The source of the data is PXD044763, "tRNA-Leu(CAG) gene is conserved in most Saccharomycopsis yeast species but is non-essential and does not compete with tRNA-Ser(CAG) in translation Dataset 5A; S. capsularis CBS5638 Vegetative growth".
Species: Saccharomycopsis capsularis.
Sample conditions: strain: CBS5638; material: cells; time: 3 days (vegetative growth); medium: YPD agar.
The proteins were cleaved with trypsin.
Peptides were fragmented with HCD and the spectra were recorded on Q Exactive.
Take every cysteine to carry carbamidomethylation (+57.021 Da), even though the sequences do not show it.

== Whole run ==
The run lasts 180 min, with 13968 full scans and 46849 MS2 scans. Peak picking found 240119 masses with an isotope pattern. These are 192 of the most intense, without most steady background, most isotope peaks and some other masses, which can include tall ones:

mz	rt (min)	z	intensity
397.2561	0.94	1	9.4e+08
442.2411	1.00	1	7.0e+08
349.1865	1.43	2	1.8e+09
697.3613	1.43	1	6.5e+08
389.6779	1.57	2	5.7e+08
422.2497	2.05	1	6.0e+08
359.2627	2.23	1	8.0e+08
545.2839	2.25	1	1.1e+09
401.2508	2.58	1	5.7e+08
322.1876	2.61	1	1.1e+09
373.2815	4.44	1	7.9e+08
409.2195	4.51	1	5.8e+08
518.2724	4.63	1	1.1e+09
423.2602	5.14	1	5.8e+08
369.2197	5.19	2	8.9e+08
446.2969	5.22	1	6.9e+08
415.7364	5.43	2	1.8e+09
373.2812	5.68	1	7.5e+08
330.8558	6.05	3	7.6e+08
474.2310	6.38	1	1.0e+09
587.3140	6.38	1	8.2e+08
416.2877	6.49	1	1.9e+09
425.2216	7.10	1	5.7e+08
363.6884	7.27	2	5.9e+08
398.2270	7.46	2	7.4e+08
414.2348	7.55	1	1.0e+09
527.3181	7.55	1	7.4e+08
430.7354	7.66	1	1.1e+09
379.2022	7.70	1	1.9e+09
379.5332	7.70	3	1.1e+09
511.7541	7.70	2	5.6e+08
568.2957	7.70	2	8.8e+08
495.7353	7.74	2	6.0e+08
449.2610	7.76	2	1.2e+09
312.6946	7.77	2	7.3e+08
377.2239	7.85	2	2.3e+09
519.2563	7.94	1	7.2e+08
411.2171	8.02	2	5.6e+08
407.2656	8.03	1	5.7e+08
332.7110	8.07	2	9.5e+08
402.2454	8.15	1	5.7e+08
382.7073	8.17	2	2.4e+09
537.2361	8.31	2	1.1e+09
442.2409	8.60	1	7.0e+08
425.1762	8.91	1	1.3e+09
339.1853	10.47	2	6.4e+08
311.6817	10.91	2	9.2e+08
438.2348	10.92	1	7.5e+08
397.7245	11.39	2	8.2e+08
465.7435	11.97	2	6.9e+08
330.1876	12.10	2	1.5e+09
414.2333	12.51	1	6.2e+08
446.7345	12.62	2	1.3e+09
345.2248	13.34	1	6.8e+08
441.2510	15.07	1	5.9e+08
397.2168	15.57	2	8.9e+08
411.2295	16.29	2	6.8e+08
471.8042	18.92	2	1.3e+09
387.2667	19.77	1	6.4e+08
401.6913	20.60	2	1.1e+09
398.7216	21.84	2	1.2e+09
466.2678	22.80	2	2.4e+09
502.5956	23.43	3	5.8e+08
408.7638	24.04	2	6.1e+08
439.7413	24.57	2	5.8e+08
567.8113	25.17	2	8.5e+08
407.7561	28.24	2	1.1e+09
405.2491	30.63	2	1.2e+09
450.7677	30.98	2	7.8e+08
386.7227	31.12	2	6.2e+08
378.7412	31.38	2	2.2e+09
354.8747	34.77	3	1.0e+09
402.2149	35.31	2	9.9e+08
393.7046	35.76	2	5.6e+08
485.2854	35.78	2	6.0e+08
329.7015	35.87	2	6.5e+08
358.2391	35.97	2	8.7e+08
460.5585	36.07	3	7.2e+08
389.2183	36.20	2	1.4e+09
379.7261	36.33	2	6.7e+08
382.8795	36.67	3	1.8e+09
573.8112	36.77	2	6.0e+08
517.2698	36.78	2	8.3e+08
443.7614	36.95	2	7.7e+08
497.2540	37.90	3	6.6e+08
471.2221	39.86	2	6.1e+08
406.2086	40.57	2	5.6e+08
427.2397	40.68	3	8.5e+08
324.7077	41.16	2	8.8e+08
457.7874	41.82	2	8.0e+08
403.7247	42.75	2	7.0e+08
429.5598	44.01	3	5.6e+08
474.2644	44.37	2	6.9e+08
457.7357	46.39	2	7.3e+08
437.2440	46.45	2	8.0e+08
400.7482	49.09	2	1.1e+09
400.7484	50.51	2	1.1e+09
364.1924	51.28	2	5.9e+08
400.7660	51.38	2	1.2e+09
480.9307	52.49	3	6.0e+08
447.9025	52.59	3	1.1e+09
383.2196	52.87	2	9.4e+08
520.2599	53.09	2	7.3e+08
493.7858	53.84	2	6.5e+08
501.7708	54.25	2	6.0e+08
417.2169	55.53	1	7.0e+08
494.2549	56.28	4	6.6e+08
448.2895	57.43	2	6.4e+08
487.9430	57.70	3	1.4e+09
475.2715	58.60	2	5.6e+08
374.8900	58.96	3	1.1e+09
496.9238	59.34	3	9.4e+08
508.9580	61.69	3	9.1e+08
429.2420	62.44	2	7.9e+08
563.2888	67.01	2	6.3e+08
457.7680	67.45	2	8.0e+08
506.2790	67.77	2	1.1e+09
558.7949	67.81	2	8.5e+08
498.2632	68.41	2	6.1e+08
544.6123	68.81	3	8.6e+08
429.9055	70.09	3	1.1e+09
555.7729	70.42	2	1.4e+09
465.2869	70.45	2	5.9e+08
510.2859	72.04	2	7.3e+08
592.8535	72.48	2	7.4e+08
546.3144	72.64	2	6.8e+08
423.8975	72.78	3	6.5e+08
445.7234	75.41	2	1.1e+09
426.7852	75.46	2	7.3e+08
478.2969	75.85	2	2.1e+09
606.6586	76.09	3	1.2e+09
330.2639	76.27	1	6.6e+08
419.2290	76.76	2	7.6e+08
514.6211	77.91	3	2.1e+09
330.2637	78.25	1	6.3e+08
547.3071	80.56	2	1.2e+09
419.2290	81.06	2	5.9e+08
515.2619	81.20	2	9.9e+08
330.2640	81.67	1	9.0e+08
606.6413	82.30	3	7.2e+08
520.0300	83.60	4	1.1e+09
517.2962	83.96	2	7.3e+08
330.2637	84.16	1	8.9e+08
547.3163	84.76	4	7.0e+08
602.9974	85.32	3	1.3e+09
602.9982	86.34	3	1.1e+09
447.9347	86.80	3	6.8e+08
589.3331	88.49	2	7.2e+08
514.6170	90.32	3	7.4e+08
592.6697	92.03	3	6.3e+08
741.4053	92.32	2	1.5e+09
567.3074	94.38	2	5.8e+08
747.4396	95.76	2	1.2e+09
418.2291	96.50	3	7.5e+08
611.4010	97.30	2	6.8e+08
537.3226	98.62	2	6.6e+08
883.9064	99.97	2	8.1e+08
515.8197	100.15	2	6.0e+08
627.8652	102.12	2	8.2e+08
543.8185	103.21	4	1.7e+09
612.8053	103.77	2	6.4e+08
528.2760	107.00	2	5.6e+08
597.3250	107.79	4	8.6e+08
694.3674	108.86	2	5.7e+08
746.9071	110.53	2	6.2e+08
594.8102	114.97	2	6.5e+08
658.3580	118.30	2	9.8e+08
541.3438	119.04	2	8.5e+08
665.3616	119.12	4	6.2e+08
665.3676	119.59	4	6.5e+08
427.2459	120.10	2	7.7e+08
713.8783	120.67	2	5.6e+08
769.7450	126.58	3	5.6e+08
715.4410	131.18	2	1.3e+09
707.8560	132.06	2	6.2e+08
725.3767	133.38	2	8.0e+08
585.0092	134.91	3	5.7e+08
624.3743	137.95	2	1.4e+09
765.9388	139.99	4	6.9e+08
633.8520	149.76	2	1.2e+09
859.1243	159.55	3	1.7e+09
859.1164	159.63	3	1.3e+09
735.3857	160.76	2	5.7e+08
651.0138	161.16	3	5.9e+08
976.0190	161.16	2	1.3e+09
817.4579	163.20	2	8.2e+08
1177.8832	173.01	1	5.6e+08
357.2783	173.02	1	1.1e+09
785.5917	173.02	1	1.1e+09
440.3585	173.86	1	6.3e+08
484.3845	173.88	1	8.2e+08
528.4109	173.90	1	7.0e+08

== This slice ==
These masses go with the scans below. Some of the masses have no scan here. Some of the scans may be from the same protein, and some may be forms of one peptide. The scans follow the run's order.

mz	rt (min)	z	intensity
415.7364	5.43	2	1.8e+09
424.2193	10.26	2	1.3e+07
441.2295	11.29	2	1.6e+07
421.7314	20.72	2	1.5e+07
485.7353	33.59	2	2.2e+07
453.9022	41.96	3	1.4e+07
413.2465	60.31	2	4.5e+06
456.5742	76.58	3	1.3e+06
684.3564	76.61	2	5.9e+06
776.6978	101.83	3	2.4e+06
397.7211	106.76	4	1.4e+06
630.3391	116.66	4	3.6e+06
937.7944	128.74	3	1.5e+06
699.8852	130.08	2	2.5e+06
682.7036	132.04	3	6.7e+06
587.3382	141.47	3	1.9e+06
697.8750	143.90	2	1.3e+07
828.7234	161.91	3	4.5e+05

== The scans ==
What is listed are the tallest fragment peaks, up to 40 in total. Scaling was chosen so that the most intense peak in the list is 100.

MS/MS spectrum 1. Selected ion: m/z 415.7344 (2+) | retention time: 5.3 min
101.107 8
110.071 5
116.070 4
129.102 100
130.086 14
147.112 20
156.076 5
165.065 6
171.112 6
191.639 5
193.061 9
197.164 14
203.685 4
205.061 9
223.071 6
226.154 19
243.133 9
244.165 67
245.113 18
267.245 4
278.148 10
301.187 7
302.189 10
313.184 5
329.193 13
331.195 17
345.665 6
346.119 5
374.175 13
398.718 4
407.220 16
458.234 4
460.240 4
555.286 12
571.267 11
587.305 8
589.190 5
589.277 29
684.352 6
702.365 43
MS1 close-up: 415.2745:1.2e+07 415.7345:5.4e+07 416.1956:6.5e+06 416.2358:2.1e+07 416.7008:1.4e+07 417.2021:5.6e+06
Possible sequences: {"KLEESPK": 0.99}
From: Elongation factor 1-alpha (DASC09_009800, A0AAV5QFD5, Saccharomycopsis crataegensis)
Ions assigned:
| m/z | ion |
|---|---|
| 129.102 | y1-H2O |
| 244.165 | y2 |
| 702.365 | y6 |
| 589.277 | y5 |
| 147.112 | y1 |
| 226.154 | y2-H2O |
| 331.195 | y3 |
| 407.220 | precursor-NH3²⁺ |
| 130.086 | y1-NH3 |
| 571.267 | y5-H2O |
| 243.133 | internal LE |
| 101.107 | a1 |
| 587.305 | b5 |
| 684.352 | b6 |
| 313.184 | y3-H2O |
| 460.240 | y4 |

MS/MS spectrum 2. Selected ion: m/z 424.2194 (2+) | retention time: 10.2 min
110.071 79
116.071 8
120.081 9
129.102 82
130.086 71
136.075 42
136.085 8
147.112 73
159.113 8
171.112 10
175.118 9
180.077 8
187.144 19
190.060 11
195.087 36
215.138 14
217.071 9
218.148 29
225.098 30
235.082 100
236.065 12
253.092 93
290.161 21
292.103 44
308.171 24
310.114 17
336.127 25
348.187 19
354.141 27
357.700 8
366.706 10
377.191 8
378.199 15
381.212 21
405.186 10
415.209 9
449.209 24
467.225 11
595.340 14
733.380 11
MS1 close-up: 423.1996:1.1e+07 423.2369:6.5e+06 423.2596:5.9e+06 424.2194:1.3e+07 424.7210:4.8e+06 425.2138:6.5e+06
Possible sequences: {"DHTIYAK": 0.99}
From: Large ribosomal subunit protein bL27m (DASC09_039590, A0AAV5QPP1, Saccharomycopsis crataegensis)
Ions assigned:
| m/z | ion |
|---|---|
| 235.082 | b2-H2O |
| 253.092 | b2 |
| 129.102 | y1-H2O |
| 110.071 | imm(H) |
| 147.112 | y1 |
| 130.086 | y1-NH3 |
| 136.075 | imm(Y) |
| 225.098 | a2 |
| 218.148 | y2 |
| 354.141 | b3 |
| 336.127 | b3-H2O |
| 449.209 | b4-H2O |
| 381.212 | y3 |
| 187.144 | internal TI-CO |
| 378.199 | internal TIY |
| 215.138 | internal TI |
| 595.340 | y5 |
| 467.225 | b4 |
| 366.706 | y6²⁺ |
| 415.209 | precursor-H2O²⁺ |
| 357.700 | y6-H2O²⁺ |

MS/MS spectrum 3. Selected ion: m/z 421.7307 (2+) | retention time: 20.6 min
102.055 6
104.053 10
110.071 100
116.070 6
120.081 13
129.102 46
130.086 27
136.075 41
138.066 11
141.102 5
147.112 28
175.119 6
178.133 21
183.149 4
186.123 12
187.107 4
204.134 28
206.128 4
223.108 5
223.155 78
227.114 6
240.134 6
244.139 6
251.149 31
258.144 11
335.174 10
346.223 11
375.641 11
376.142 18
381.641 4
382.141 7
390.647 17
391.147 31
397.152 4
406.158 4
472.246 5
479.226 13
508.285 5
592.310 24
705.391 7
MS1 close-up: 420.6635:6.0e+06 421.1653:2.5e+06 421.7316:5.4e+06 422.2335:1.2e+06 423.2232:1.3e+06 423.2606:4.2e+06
Possible sequences: {"HLIM[Oxidation]NAK": 0.80}
From: ADP-ribosylation factor GTPase-activating protein (DASC09_062380, A0AAV5QVR8, Saccharomycopsis crataegensis), if the peptide is right
Ions assigned:
| m/z | ion |
|---|---|
| 110.071 | imm(H) |
| 223.155 | a2 |
| 129.102 | y1-H2O |
| 251.149 | b2 |
| 147.112 | y1 |
| 130.086 | y1-NH3 |
| 592.310 | y5 |
| 479.226 | y4 |
| 346.223 | b3-H2O |
| 104.053 | imm(M) |
| 705.391 | y6 |

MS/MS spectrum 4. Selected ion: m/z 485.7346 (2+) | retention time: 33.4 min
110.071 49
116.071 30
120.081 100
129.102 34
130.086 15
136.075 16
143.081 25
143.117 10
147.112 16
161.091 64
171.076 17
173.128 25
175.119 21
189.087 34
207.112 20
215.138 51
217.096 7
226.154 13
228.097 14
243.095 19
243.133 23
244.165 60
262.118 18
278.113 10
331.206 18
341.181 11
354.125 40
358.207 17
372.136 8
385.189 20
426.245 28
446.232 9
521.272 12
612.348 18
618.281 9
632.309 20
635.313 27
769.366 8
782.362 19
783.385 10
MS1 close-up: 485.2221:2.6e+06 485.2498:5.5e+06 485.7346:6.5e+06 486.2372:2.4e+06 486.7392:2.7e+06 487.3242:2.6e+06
Possible sequences: {"TSFNYNPK": 0.99}
From: Dolichyl-diphosphooligosaccharide--protein glycosyltransferase subunit WBP1 (DASC09_039510, A0AAV5QPI6, Saccharomycopsis crataegensis)
Ions assigned:
| m/z | ion |
|---|---|
| 120.081 | imm(F) |
| 161.091 | a2 |
| 244.165 | y2 |
| 189.087 | b2 |
| 129.102 | y1-H2O |
| 635.313 | y5 |
| 262.118 | internal FN |
| 171.076 | b2-H2O |
| 358.207 | y3 |
| 147.112 | y1 |
| 136.075 | imm(Y) |
| 130.086 | y1-NH3 |
| 226.154 | y2-H2O |
| 521.272 | y4 |
| 341.181 | y3-NH3 |
| 278.113 | internal NY |
| 618.281 | y5-NH3 |

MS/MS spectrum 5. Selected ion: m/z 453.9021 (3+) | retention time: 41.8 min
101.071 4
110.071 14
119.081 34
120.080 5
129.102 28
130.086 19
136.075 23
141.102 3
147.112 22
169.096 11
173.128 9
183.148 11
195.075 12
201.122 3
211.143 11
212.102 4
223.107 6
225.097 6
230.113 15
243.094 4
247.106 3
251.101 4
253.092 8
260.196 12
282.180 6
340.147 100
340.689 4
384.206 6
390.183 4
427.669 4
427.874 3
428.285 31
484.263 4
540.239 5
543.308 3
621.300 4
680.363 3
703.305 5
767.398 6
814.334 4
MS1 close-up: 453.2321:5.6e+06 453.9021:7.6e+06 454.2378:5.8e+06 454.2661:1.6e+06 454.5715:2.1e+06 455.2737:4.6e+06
Possible sequences: {"TQYSLSHDPALK": 0.99}
From: Trifunctional formate-tetrahydrofolate ligase/methenyltetrahydrofolate cyclohydrolase/methylenetetrahydrofolate dehydrogenase (DASC09_059210, A0AAV5QVI4, Saccharomycopsis crataegensis)
Ions assigned:
| m/z | ion |
|---|---|
| 428.285 | y4 |
| 129.102 | y1-H2O |
| 136.075 | imm(Y) |
| 147.112 | y1 |
| 130.086 | y1-NH3 |
| 230.113 | b2 |
| 110.071 | imm(H) |
| 260.196 | y2 |
| 767.398 | y7 |
| 282.180 | internal PAL |
| 384.206 | y7²⁺ |
| 101.071 | imm(Q) |
| 484.263 | y9²⁺ |
| 340.689 | y6²⁺ |
| 212.102 | b2-H2O |
| 543.308 | y5 |
| 680.363 | y6 |

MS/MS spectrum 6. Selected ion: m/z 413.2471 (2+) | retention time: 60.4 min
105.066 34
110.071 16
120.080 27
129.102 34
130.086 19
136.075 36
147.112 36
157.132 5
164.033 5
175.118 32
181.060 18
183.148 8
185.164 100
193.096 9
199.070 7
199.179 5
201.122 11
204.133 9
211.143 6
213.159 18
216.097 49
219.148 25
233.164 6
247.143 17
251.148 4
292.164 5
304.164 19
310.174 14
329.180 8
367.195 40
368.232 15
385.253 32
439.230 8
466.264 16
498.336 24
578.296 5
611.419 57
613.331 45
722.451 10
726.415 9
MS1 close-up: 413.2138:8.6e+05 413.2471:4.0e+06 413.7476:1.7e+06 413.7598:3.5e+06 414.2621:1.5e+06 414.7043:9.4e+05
Possible sequences: {"VIFVGYK": 0.98}
From: DNA-directed RNA polymerase II core subunit (DASC09_025870, A0AAV5QKE4, Saccharomycopsis crataegensis)
Ions assigned:
| m/z | ion |
|---|---|
| 185.164 | a2 |
| 613.331 | y5 |
| 367.195 | y3 |
| 147.112 | y1 |
| 136.075 | imm(Y) |
| 129.102 | y1-H2O |
| 120.080 | imm(F) |
| 219.148 | internal FV-CO |
| 304.164 | internal FVG |
| 130.086 | y1-NH3 |
| 213.159 | b2 |
| 247.143 | internal FV |
| 466.264 | y4 |
| 310.174 | y2 |
| 726.415 | y6 |
| 292.164 | y2-H2O |

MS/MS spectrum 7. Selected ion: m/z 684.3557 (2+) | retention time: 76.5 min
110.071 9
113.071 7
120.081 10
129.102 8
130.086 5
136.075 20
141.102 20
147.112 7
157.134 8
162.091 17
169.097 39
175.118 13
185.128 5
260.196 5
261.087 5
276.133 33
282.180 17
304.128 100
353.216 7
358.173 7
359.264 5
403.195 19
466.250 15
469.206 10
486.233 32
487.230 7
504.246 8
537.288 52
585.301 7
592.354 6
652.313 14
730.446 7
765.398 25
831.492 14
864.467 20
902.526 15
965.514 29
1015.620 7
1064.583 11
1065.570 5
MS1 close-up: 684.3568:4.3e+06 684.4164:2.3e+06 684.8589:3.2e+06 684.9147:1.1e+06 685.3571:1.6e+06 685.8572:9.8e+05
Possible sequences: {"[Delta:H(2)C(2)]-YNVTVIDAPGHR": 0.90}
From: Elongation factor 1-alpha (DASC09_009800, A0AAV5QFD5, Saccharomycopsis crataegensis)
Ions assigned:
| m/z | ion |
|---|---|
| 304.128 | b2 |
| 537.288 | y5 |
| 169.097 | internal AP |
| 276.133 | a2 |
| 486.233 | b4-H2O |
| 965.514 | y9 |
| 765.398 | y7 |
| 136.075 | imm(Y) |
| 864.467 | y8 |
| 141.102 | internal AP-CO |
| 403.195 | b3 |
| 162.091 | a1 |
| 466.250 | y4 |
| 652.313 | y6 |
| 175.118 | y1 |
| 1064.583 | y10 |
| 110.071 | imm(H) |
| 504.246 | b4 |
| 585.301 | b5-H2O |

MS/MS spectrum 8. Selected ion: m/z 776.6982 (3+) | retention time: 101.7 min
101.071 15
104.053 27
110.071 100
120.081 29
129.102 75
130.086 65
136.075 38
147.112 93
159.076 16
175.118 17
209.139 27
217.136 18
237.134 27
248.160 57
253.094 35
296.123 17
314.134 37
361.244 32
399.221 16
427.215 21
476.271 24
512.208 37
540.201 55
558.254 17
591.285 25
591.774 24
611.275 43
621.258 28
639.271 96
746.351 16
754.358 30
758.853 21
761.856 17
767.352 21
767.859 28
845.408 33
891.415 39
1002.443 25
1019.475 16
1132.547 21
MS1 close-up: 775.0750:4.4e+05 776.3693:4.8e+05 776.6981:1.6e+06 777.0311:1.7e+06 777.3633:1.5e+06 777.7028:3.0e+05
Possible sequences: {"ATPDHVPTDLM[Oxidation]LQHYDDLTK with an M+2 precursor": 0.60, "ATPDH[Oxidation]VPTDLMLQHYDDLTK with an M+2 precursor": 0.15, "ATP[Oxidation]DHVPTDLMLQHYDDLTK with an M+2 precursor": 0.10}
The fragments leave the site open.
From: NADPH dehydrogenase (DASC09_011110, A0AAV5QGE1, Saccharomycopsis crataegensis)
Ions assigned for the leading candidate:
| m/z | ion |
|---|---|
| 110.071 | imm(H) |
| 147.112 | y1 |
| 129.102 | y1-H2O |
| 130.086 | y1-NH3 |
| 248.160 | y2 |
| 891.415 | y7 |
| 136.075 | imm(Y) |
| 314.134 | internal TPD |
| 253.094 | internal DH |
| 361.244 | y3 |
| 754.358 | y6 |
| 104.053 | imm(M) |
| 209.139 | internal HV-CO |
| 237.134 | internal HV |
| 1002.443 | y8-NH3 |
| 476.271 | y4 |
| 1132.547 | y9 |
| 427.215 | internal PTDL |
| 296.123 | internal TPD-H2O |
| 1019.475 | y8 |
| 101.071 | imm(Q) |

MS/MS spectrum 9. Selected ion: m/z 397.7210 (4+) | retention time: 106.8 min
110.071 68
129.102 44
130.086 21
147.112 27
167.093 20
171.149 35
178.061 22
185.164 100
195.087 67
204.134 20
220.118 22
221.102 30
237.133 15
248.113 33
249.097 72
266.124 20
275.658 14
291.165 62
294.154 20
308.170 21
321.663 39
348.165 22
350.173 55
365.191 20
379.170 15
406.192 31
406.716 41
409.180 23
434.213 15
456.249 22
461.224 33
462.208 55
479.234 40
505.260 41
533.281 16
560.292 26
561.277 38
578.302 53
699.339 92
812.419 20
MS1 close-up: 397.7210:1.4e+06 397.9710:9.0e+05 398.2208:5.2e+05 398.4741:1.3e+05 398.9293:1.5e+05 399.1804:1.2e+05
Possible sequences: {"QHVNVVVIGHVDSGK": 0.99}
From: Elongation factor 1-alpha (DASC09_009800, A0AAV5QFD5, Saccharomycopsis crataegensis)
Ions assigned:
| m/z | ion |
|---|---|
| 699.339 | y7 |
| 249.097 | b2-NH3 |
| 110.071 | imm(H) |
| 195.087 | y4-NH3²⁺ |
| 291.165 | y3 |
| 350.173 | y7²⁺ |
| 462.208 | b4-NH3 |
| 578.302 | b5 |
| 129.102 | y1-H2O |
| 406.716 | y8²⁺ |
| 505.260 | y5 |
| 479.234 | b4 |
| 321.663 | y6²⁺ |
| 561.277 | b5-NH3 |
| 461.224 | b4-H2O |
| 248.113 | b2-H2O |
| 406.192 | y4 |
| 147.112 | y1 |
| 560.292 | b5-H2O |
| 409.180 | internal GHVD |
| 456.249 | y9²⁺ |
| 348.165 | b3-NH3 |
| 308.170 | internal IGH |
| 130.086 | y1-NH3 |
| 812.419 | y8 |
| 365.191 | b3 |
| 294.154 | internal GHV |
| 204.134 | y2 |
| 266.124 | b2 |
| 237.133 | internal HV |

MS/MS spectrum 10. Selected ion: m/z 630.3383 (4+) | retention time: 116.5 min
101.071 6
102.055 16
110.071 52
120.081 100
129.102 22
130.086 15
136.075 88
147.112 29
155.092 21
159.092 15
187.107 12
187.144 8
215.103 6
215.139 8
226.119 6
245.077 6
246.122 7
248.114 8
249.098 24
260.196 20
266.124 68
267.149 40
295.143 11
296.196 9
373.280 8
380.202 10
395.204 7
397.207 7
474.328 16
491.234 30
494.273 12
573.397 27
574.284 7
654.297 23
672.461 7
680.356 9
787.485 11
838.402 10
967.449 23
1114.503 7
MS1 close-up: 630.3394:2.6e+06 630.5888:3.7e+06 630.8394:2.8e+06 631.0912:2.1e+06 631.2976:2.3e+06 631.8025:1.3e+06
Possible sequences: {"HQPQYVGLSHVLQDEDVVTILK": 0.99}
From: GTP-binding protein (DASC09_004740, A0AAV5QFN4, Saccharomycopsis crataegensis)
Ions assigned:
| m/z | ion |
|---|---|
| 136.075 | imm(Y) |
| 266.124 | b2 |
| 110.071 | imm(H) |
| 491.234 | b4 |
| 147.112 | y1 |
| 573.397 | y5 |
| 249.098 | b2-NH3 |
| 654.297 | b5 |
| 129.102 | y1-H2O |
| 260.196 | y2 |
| 102.055 | imm(E) |
| 474.328 | y4 |
| 130.086 | y1-NH3 |
| 187.107 | internal DV-CO |
| 787.485 | y7 |
| 680.356 | b12²⁺ |
| 215.139 | internal TI |
| 248.114 | b2-H2O |
| 187.144 | y3²⁺ |
| 373.280 | y3 |
| 672.461 | y6 |
| 395.204 | internal GLSH |
| 246.122 | b4²⁺ |
| 574.284 | b10²⁺ |
| 226.119 | internal QP |
| 101.071 | imm(Q) |
| 245.077 | internal DE |
| 215.103 | internal DV |

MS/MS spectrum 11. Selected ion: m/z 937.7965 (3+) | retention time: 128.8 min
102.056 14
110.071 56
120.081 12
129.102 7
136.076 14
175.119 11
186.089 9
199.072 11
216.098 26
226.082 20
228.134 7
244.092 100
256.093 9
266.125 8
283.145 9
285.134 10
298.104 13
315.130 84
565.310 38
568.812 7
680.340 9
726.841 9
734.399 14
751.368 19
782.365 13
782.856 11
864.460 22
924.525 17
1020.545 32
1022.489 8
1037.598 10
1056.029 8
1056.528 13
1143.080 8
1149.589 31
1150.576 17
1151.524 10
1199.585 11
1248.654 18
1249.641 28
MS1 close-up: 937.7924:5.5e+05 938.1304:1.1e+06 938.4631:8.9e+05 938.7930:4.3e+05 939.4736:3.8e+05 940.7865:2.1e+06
Possible sequences: {"NEAVDATHLAEFHQVEGVIADYNIR": 0.99}
From: phenylalanine--tRNA ligase (DASC09_021290, A0AAV5QJL4, Saccharomycopsis crataegensis)
Ions assigned:
| m/z | ion |
|---|---|
| 244.092 | b2 |
| 315.130 | b3 |
| 110.071 | imm(H) |
| 565.310 | y4 |
| 1020.545 | y9 |
| 1149.589 | y10 |
| 216.098 | a2 |
| 864.460 | y7 |
| 226.082 | b2-H2O |
| 751.368 | y6 |
| 1248.654 | y11 |
| 136.076 | imm(Y) |
| 102.056 | imm(E) |
| 1056.528 | y18²⁺+i |
| 298.104 | b3-NH3 |
| 782.365 | b14²⁺ |
| 120.081 | imm(F) |
| 175.119 | y1 |
| 1199.585 | y21²⁺ |
| 1151.524 | b11 |
| 285.134 | internal FH |
| 680.340 | y5 |
| 1056.029 | y18²⁺ |
| 266.125 | internal HQ |
| 1022.489 | b10 |
| 228.134 | internal QV |

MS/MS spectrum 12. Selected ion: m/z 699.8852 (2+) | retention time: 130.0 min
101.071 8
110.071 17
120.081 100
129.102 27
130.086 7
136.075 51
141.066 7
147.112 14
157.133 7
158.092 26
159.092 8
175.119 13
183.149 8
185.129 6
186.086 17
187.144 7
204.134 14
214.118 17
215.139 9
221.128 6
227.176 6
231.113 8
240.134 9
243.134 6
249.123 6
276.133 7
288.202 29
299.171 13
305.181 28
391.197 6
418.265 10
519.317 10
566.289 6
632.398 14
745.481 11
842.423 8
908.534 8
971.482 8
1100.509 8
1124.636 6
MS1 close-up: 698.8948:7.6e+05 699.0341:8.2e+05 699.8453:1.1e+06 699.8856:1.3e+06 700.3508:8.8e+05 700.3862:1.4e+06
Possible sequences: none found

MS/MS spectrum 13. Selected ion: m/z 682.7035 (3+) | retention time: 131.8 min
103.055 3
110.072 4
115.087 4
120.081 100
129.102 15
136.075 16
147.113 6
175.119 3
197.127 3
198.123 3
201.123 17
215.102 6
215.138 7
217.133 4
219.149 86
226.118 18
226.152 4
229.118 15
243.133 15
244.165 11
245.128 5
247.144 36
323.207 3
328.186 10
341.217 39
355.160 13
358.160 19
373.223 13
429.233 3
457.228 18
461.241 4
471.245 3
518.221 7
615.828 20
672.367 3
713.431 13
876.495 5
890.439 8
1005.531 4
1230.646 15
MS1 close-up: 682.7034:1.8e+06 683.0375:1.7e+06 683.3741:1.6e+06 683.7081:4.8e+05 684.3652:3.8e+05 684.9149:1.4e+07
Possible sequences: {"FVVDIEIPQEYPFKPPK": 0.99}
From: Ubiquitin-conjugating enzyme E2 1 (DASC09_013040, A0AAV5QH36, Saccharomycopsis crataegensis)
Ions assigned:
| m/z | ion |
|---|---|
| 120.081 | imm(F) |
| 219.149 | a2 |
| 341.217 | y3 |
| 247.144 | b2 |
| 615.828 | y10²⁺ |
| 358.160 | internal DIE |
| 226.118 | internal PQ |
| 457.228 | internal VDIE |
| 201.123 | internal DI-CO |
| 136.075 | imm(Y) |
| 243.133 | internal IE |
| 229.118 | internal DI |
| 129.102 | y1-H2O |
| 1230.646 | y10 |
| 713.431 | y6 |
| 355.160 | internal PQE |
| 373.223 | internal PFK |
| 244.165 | y2 |
| 328.186 | internal VDI |
| 518.221 | internal PQEY |
| 215.138 | internal IE-CO |
| 147.113 | y1 |
| 215.102 | internal VD |
| 876.495 | y7 |
| 245.128 | internal PF |
| 217.133 | internal PF-CO |
| 1005.531 | y8 |
| 461.241 | b4 |
| 471.245 | internal DIEI |
| 672.367 | y11²⁺ |
| 323.207 | y3-H2O |
| 198.123 | internal PQ-CO |

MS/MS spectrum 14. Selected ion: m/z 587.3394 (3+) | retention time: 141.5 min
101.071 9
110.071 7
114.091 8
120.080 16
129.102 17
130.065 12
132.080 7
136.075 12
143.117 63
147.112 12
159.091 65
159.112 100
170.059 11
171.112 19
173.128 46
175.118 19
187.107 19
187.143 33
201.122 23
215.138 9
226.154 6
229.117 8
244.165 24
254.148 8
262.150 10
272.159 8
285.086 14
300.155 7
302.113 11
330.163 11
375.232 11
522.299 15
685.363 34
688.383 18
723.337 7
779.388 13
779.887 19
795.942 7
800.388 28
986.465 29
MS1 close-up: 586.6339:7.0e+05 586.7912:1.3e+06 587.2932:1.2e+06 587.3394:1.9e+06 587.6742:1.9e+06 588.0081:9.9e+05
Possible sequences: {"GITID[Methyl]IALWKFE[Methyl]TPK": 0.25, "GITID[Methyl]IALWK[Methyl]FETPK": 0.10, "GITIDIALWK[Methyl]FE[Methyl]TPK": 0.05}
The fragments leave the site open.
From: Elongation factor 1-alpha (DASC09_009800, A0AAV5QFD5, Saccharomycopsis crataegensis), if the peptide is right
Ions assigned for the leading candidate:
| m/z | ion |
|---|---|
| 159.091 | imm(W) |
| 143.117 | a2 |
| 244.165 | y2 |
| 171.112 | b2 |
| 688.383 | y11²⁺ |
| 129.102 | y1-H2O |
| 120.080 | imm(F) |
| 147.112 | y1 |
| 254.148 | b3-H2O |
| 272.159 | b3 |
| 226.154 | y2-H2O |

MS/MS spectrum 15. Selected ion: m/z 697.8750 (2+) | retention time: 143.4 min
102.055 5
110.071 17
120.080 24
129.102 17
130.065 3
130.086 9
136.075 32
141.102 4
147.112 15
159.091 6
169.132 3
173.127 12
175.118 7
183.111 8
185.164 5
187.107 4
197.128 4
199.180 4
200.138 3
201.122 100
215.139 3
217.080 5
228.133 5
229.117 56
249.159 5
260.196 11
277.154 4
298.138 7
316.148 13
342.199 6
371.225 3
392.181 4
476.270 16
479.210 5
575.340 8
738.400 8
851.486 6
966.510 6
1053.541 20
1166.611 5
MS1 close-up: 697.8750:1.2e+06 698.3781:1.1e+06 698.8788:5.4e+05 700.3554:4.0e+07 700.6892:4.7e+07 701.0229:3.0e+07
Possible sequences: {"N[Deamidated]LISDLYVSELK": 0.98}
From: Uncharacterized protein (DASC09_027520, A0AAV5QKW7, Saccharomycopsis crataegensis)
Ions assigned:
| m/z | ion |
|---|---|
| 201.122 | a2 |
| 229.117 | b2 |
| 136.075 | imm(Y) |
| 1053.541 | y9 |
| 129.102 | y1-H2O |
| 476.270 | y4 |
| 147.112 | y1 |
| 316.148 | internal ISD |
| 260.196 | y2 |
| 130.086 | y1-NH3 |
| 738.400 | y6 |
| 575.340 | y5 |
| 298.138 | internal ISD-H2O |
| 966.510 | y8 |
| 851.486 | y7 |
| 342.199 | b3 |
| 217.080 | internal SE |
| 479.210 | internal SDLY |
| 102.055 | imm(E) |
| 249.159 | internal LY-CO |
| 187.107 | internal VS |
| 392.181 | internal DLY |
| 277.154 | internal LY |
| 371.225 | y3-H2O |

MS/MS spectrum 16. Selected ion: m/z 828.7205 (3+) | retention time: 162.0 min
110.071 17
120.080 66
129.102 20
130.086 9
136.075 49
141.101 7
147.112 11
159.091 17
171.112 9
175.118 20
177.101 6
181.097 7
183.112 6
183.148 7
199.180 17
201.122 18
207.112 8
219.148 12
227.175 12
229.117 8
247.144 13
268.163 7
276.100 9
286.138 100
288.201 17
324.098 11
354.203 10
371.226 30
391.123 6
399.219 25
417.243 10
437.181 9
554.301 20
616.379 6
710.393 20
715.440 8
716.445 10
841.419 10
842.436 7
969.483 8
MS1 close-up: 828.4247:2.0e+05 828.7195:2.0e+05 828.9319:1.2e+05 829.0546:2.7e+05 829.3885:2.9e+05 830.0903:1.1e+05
Possible sequences: {"LGDLIGFM[Oxidation]QDFFDQMGVHQ[Deamidated]LR": 0.98}
From: phenylalanine--tRNA ligase (DASC09_021290, A0AAV5QJL4, Saccharomycopsis crataegensis)
Ions assigned:
| m/z | ion |
|---|---|
| 286.138 | b3 |
| 120.080 | imm(F) |
| 371.226 | a4 |
| 399.219 | b4 |
| 554.301 | y4 |
| 175.118 | y1 |
| 710.393 | y6 |
| 201.122 | internal DL-CO |
| 199.180 | internal LI-CO |
| 110.071 | imm(H) |
| 288.201 | y2 |
| 227.175 | internal LI |
| 417.243 | y3 |
| 841.419 | y7 |
| 171.112 | b2 |
| 276.100 | internal M[Oxidation]Q |
| 229.117 | internal DL |
| 969.483 | y8 |
| 391.123 | internal M[Oxidation]QD |

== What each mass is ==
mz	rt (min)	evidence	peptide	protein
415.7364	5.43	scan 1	KLEESPK	Elongation factor 1-alpha (A0AAV5QFD5)
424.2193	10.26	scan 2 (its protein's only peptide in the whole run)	DHTIYAK	Large ribosomal subunit protein bL27m (A0AAV5QPP1) (rests on one peptide)
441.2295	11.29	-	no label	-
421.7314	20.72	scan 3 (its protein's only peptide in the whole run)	HLIM[Oxidation]NAK (uncertain)	ADP-ribosylation factor GTPase-activating protein (A0AAV5QVR8), if the peptide is right (rests on one peptide)
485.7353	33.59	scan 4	TSFNYNPK	Dolichyl-diphosphooligosaccharide--protein glycosyltransferase subunit WBP1 (A0AAV5QPI6)
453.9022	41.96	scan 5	TQYSLSHDPALK	Trifunctional formate-tetrahydrofolate ligase/methenyltetrahydrofolate cyclohydrolase/methylenetetrahydrofolate dehydrogenase (A0AAV5QVI4)
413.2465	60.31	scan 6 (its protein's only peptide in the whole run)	VIFVGYK	DNA-directed RNA polymerase II core subunit (A0AAV5QKE4) (rests on one peptide)
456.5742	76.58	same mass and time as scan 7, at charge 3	[Delta:H(2)C(2)]-YNVTVIDAPGHR	Elongation factor 1-alpha (A0AAV5QFD5)
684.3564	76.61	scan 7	[Delta:H(2)C(2)]-YNVTVIDAPGHR	Elongation factor 1-alpha (A0AAV5QFD5)
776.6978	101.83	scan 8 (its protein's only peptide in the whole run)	ATPDHVPTDLM[Oxidation]LQHYDDLTK with an M+2 precursor (site uncertain)	NADPH dehydrogenase (A0AAV5QGE1) (rests on one peptide)
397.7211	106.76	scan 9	QHVNVVVIGHVDSGK	Elongation factor 1-alpha (A0AAV5QFD5)
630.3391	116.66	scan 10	HQPQYVGLSHVLQDEDVVTILK	GTP-binding protein (A0AAV5QFN4)
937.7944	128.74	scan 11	NEAVDATHLAEFHQVEGVIADYNIR	phenylalanine--tRNA ligase (A0AAV5QJL4)
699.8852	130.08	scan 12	no label	-
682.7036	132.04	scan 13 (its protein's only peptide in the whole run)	FVVDIEIPQEYPFKPPK	Ubiquitin-conjugating enzyme E2 1 (A0AAV5QH36) (rests on one peptide)
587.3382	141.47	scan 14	GITID[Methyl]IALWKFE[Methyl]TPK (only a guess)	Elongation factor 1-alpha (A0AAV5QFD5), if the peptide is right
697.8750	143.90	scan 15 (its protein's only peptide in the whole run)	N[Deamidated]LISDLYVSELK	Uncharacterized protein (A0AAV5QKW7) (rests on one peptide)
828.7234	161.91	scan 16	LGDLIGFM[Oxidation]QDFFDQMGVHQ[Deamidated]LR	phenylalanine--tRNA ligase (A0AAV5QJL4)

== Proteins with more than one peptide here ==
- Scans 1, 7 and 9: 3 peptides of Elongation factor 1-alpha (DASC09_009800, A0AAV5QFD5, Saccharomycopsis crataegensis). These scans cover residues 6-20, 85-96 and 384-390 of its 459 residues. Scan 14 may belong here too.
- Scans 11 and 16: 2 peptides of phenylalanine--tRNA ligase (DASC09_021290, A0AAV5QJL4, Saccharomycopsis crataegensis). These scans cover residues 356-401 of its 497 residues.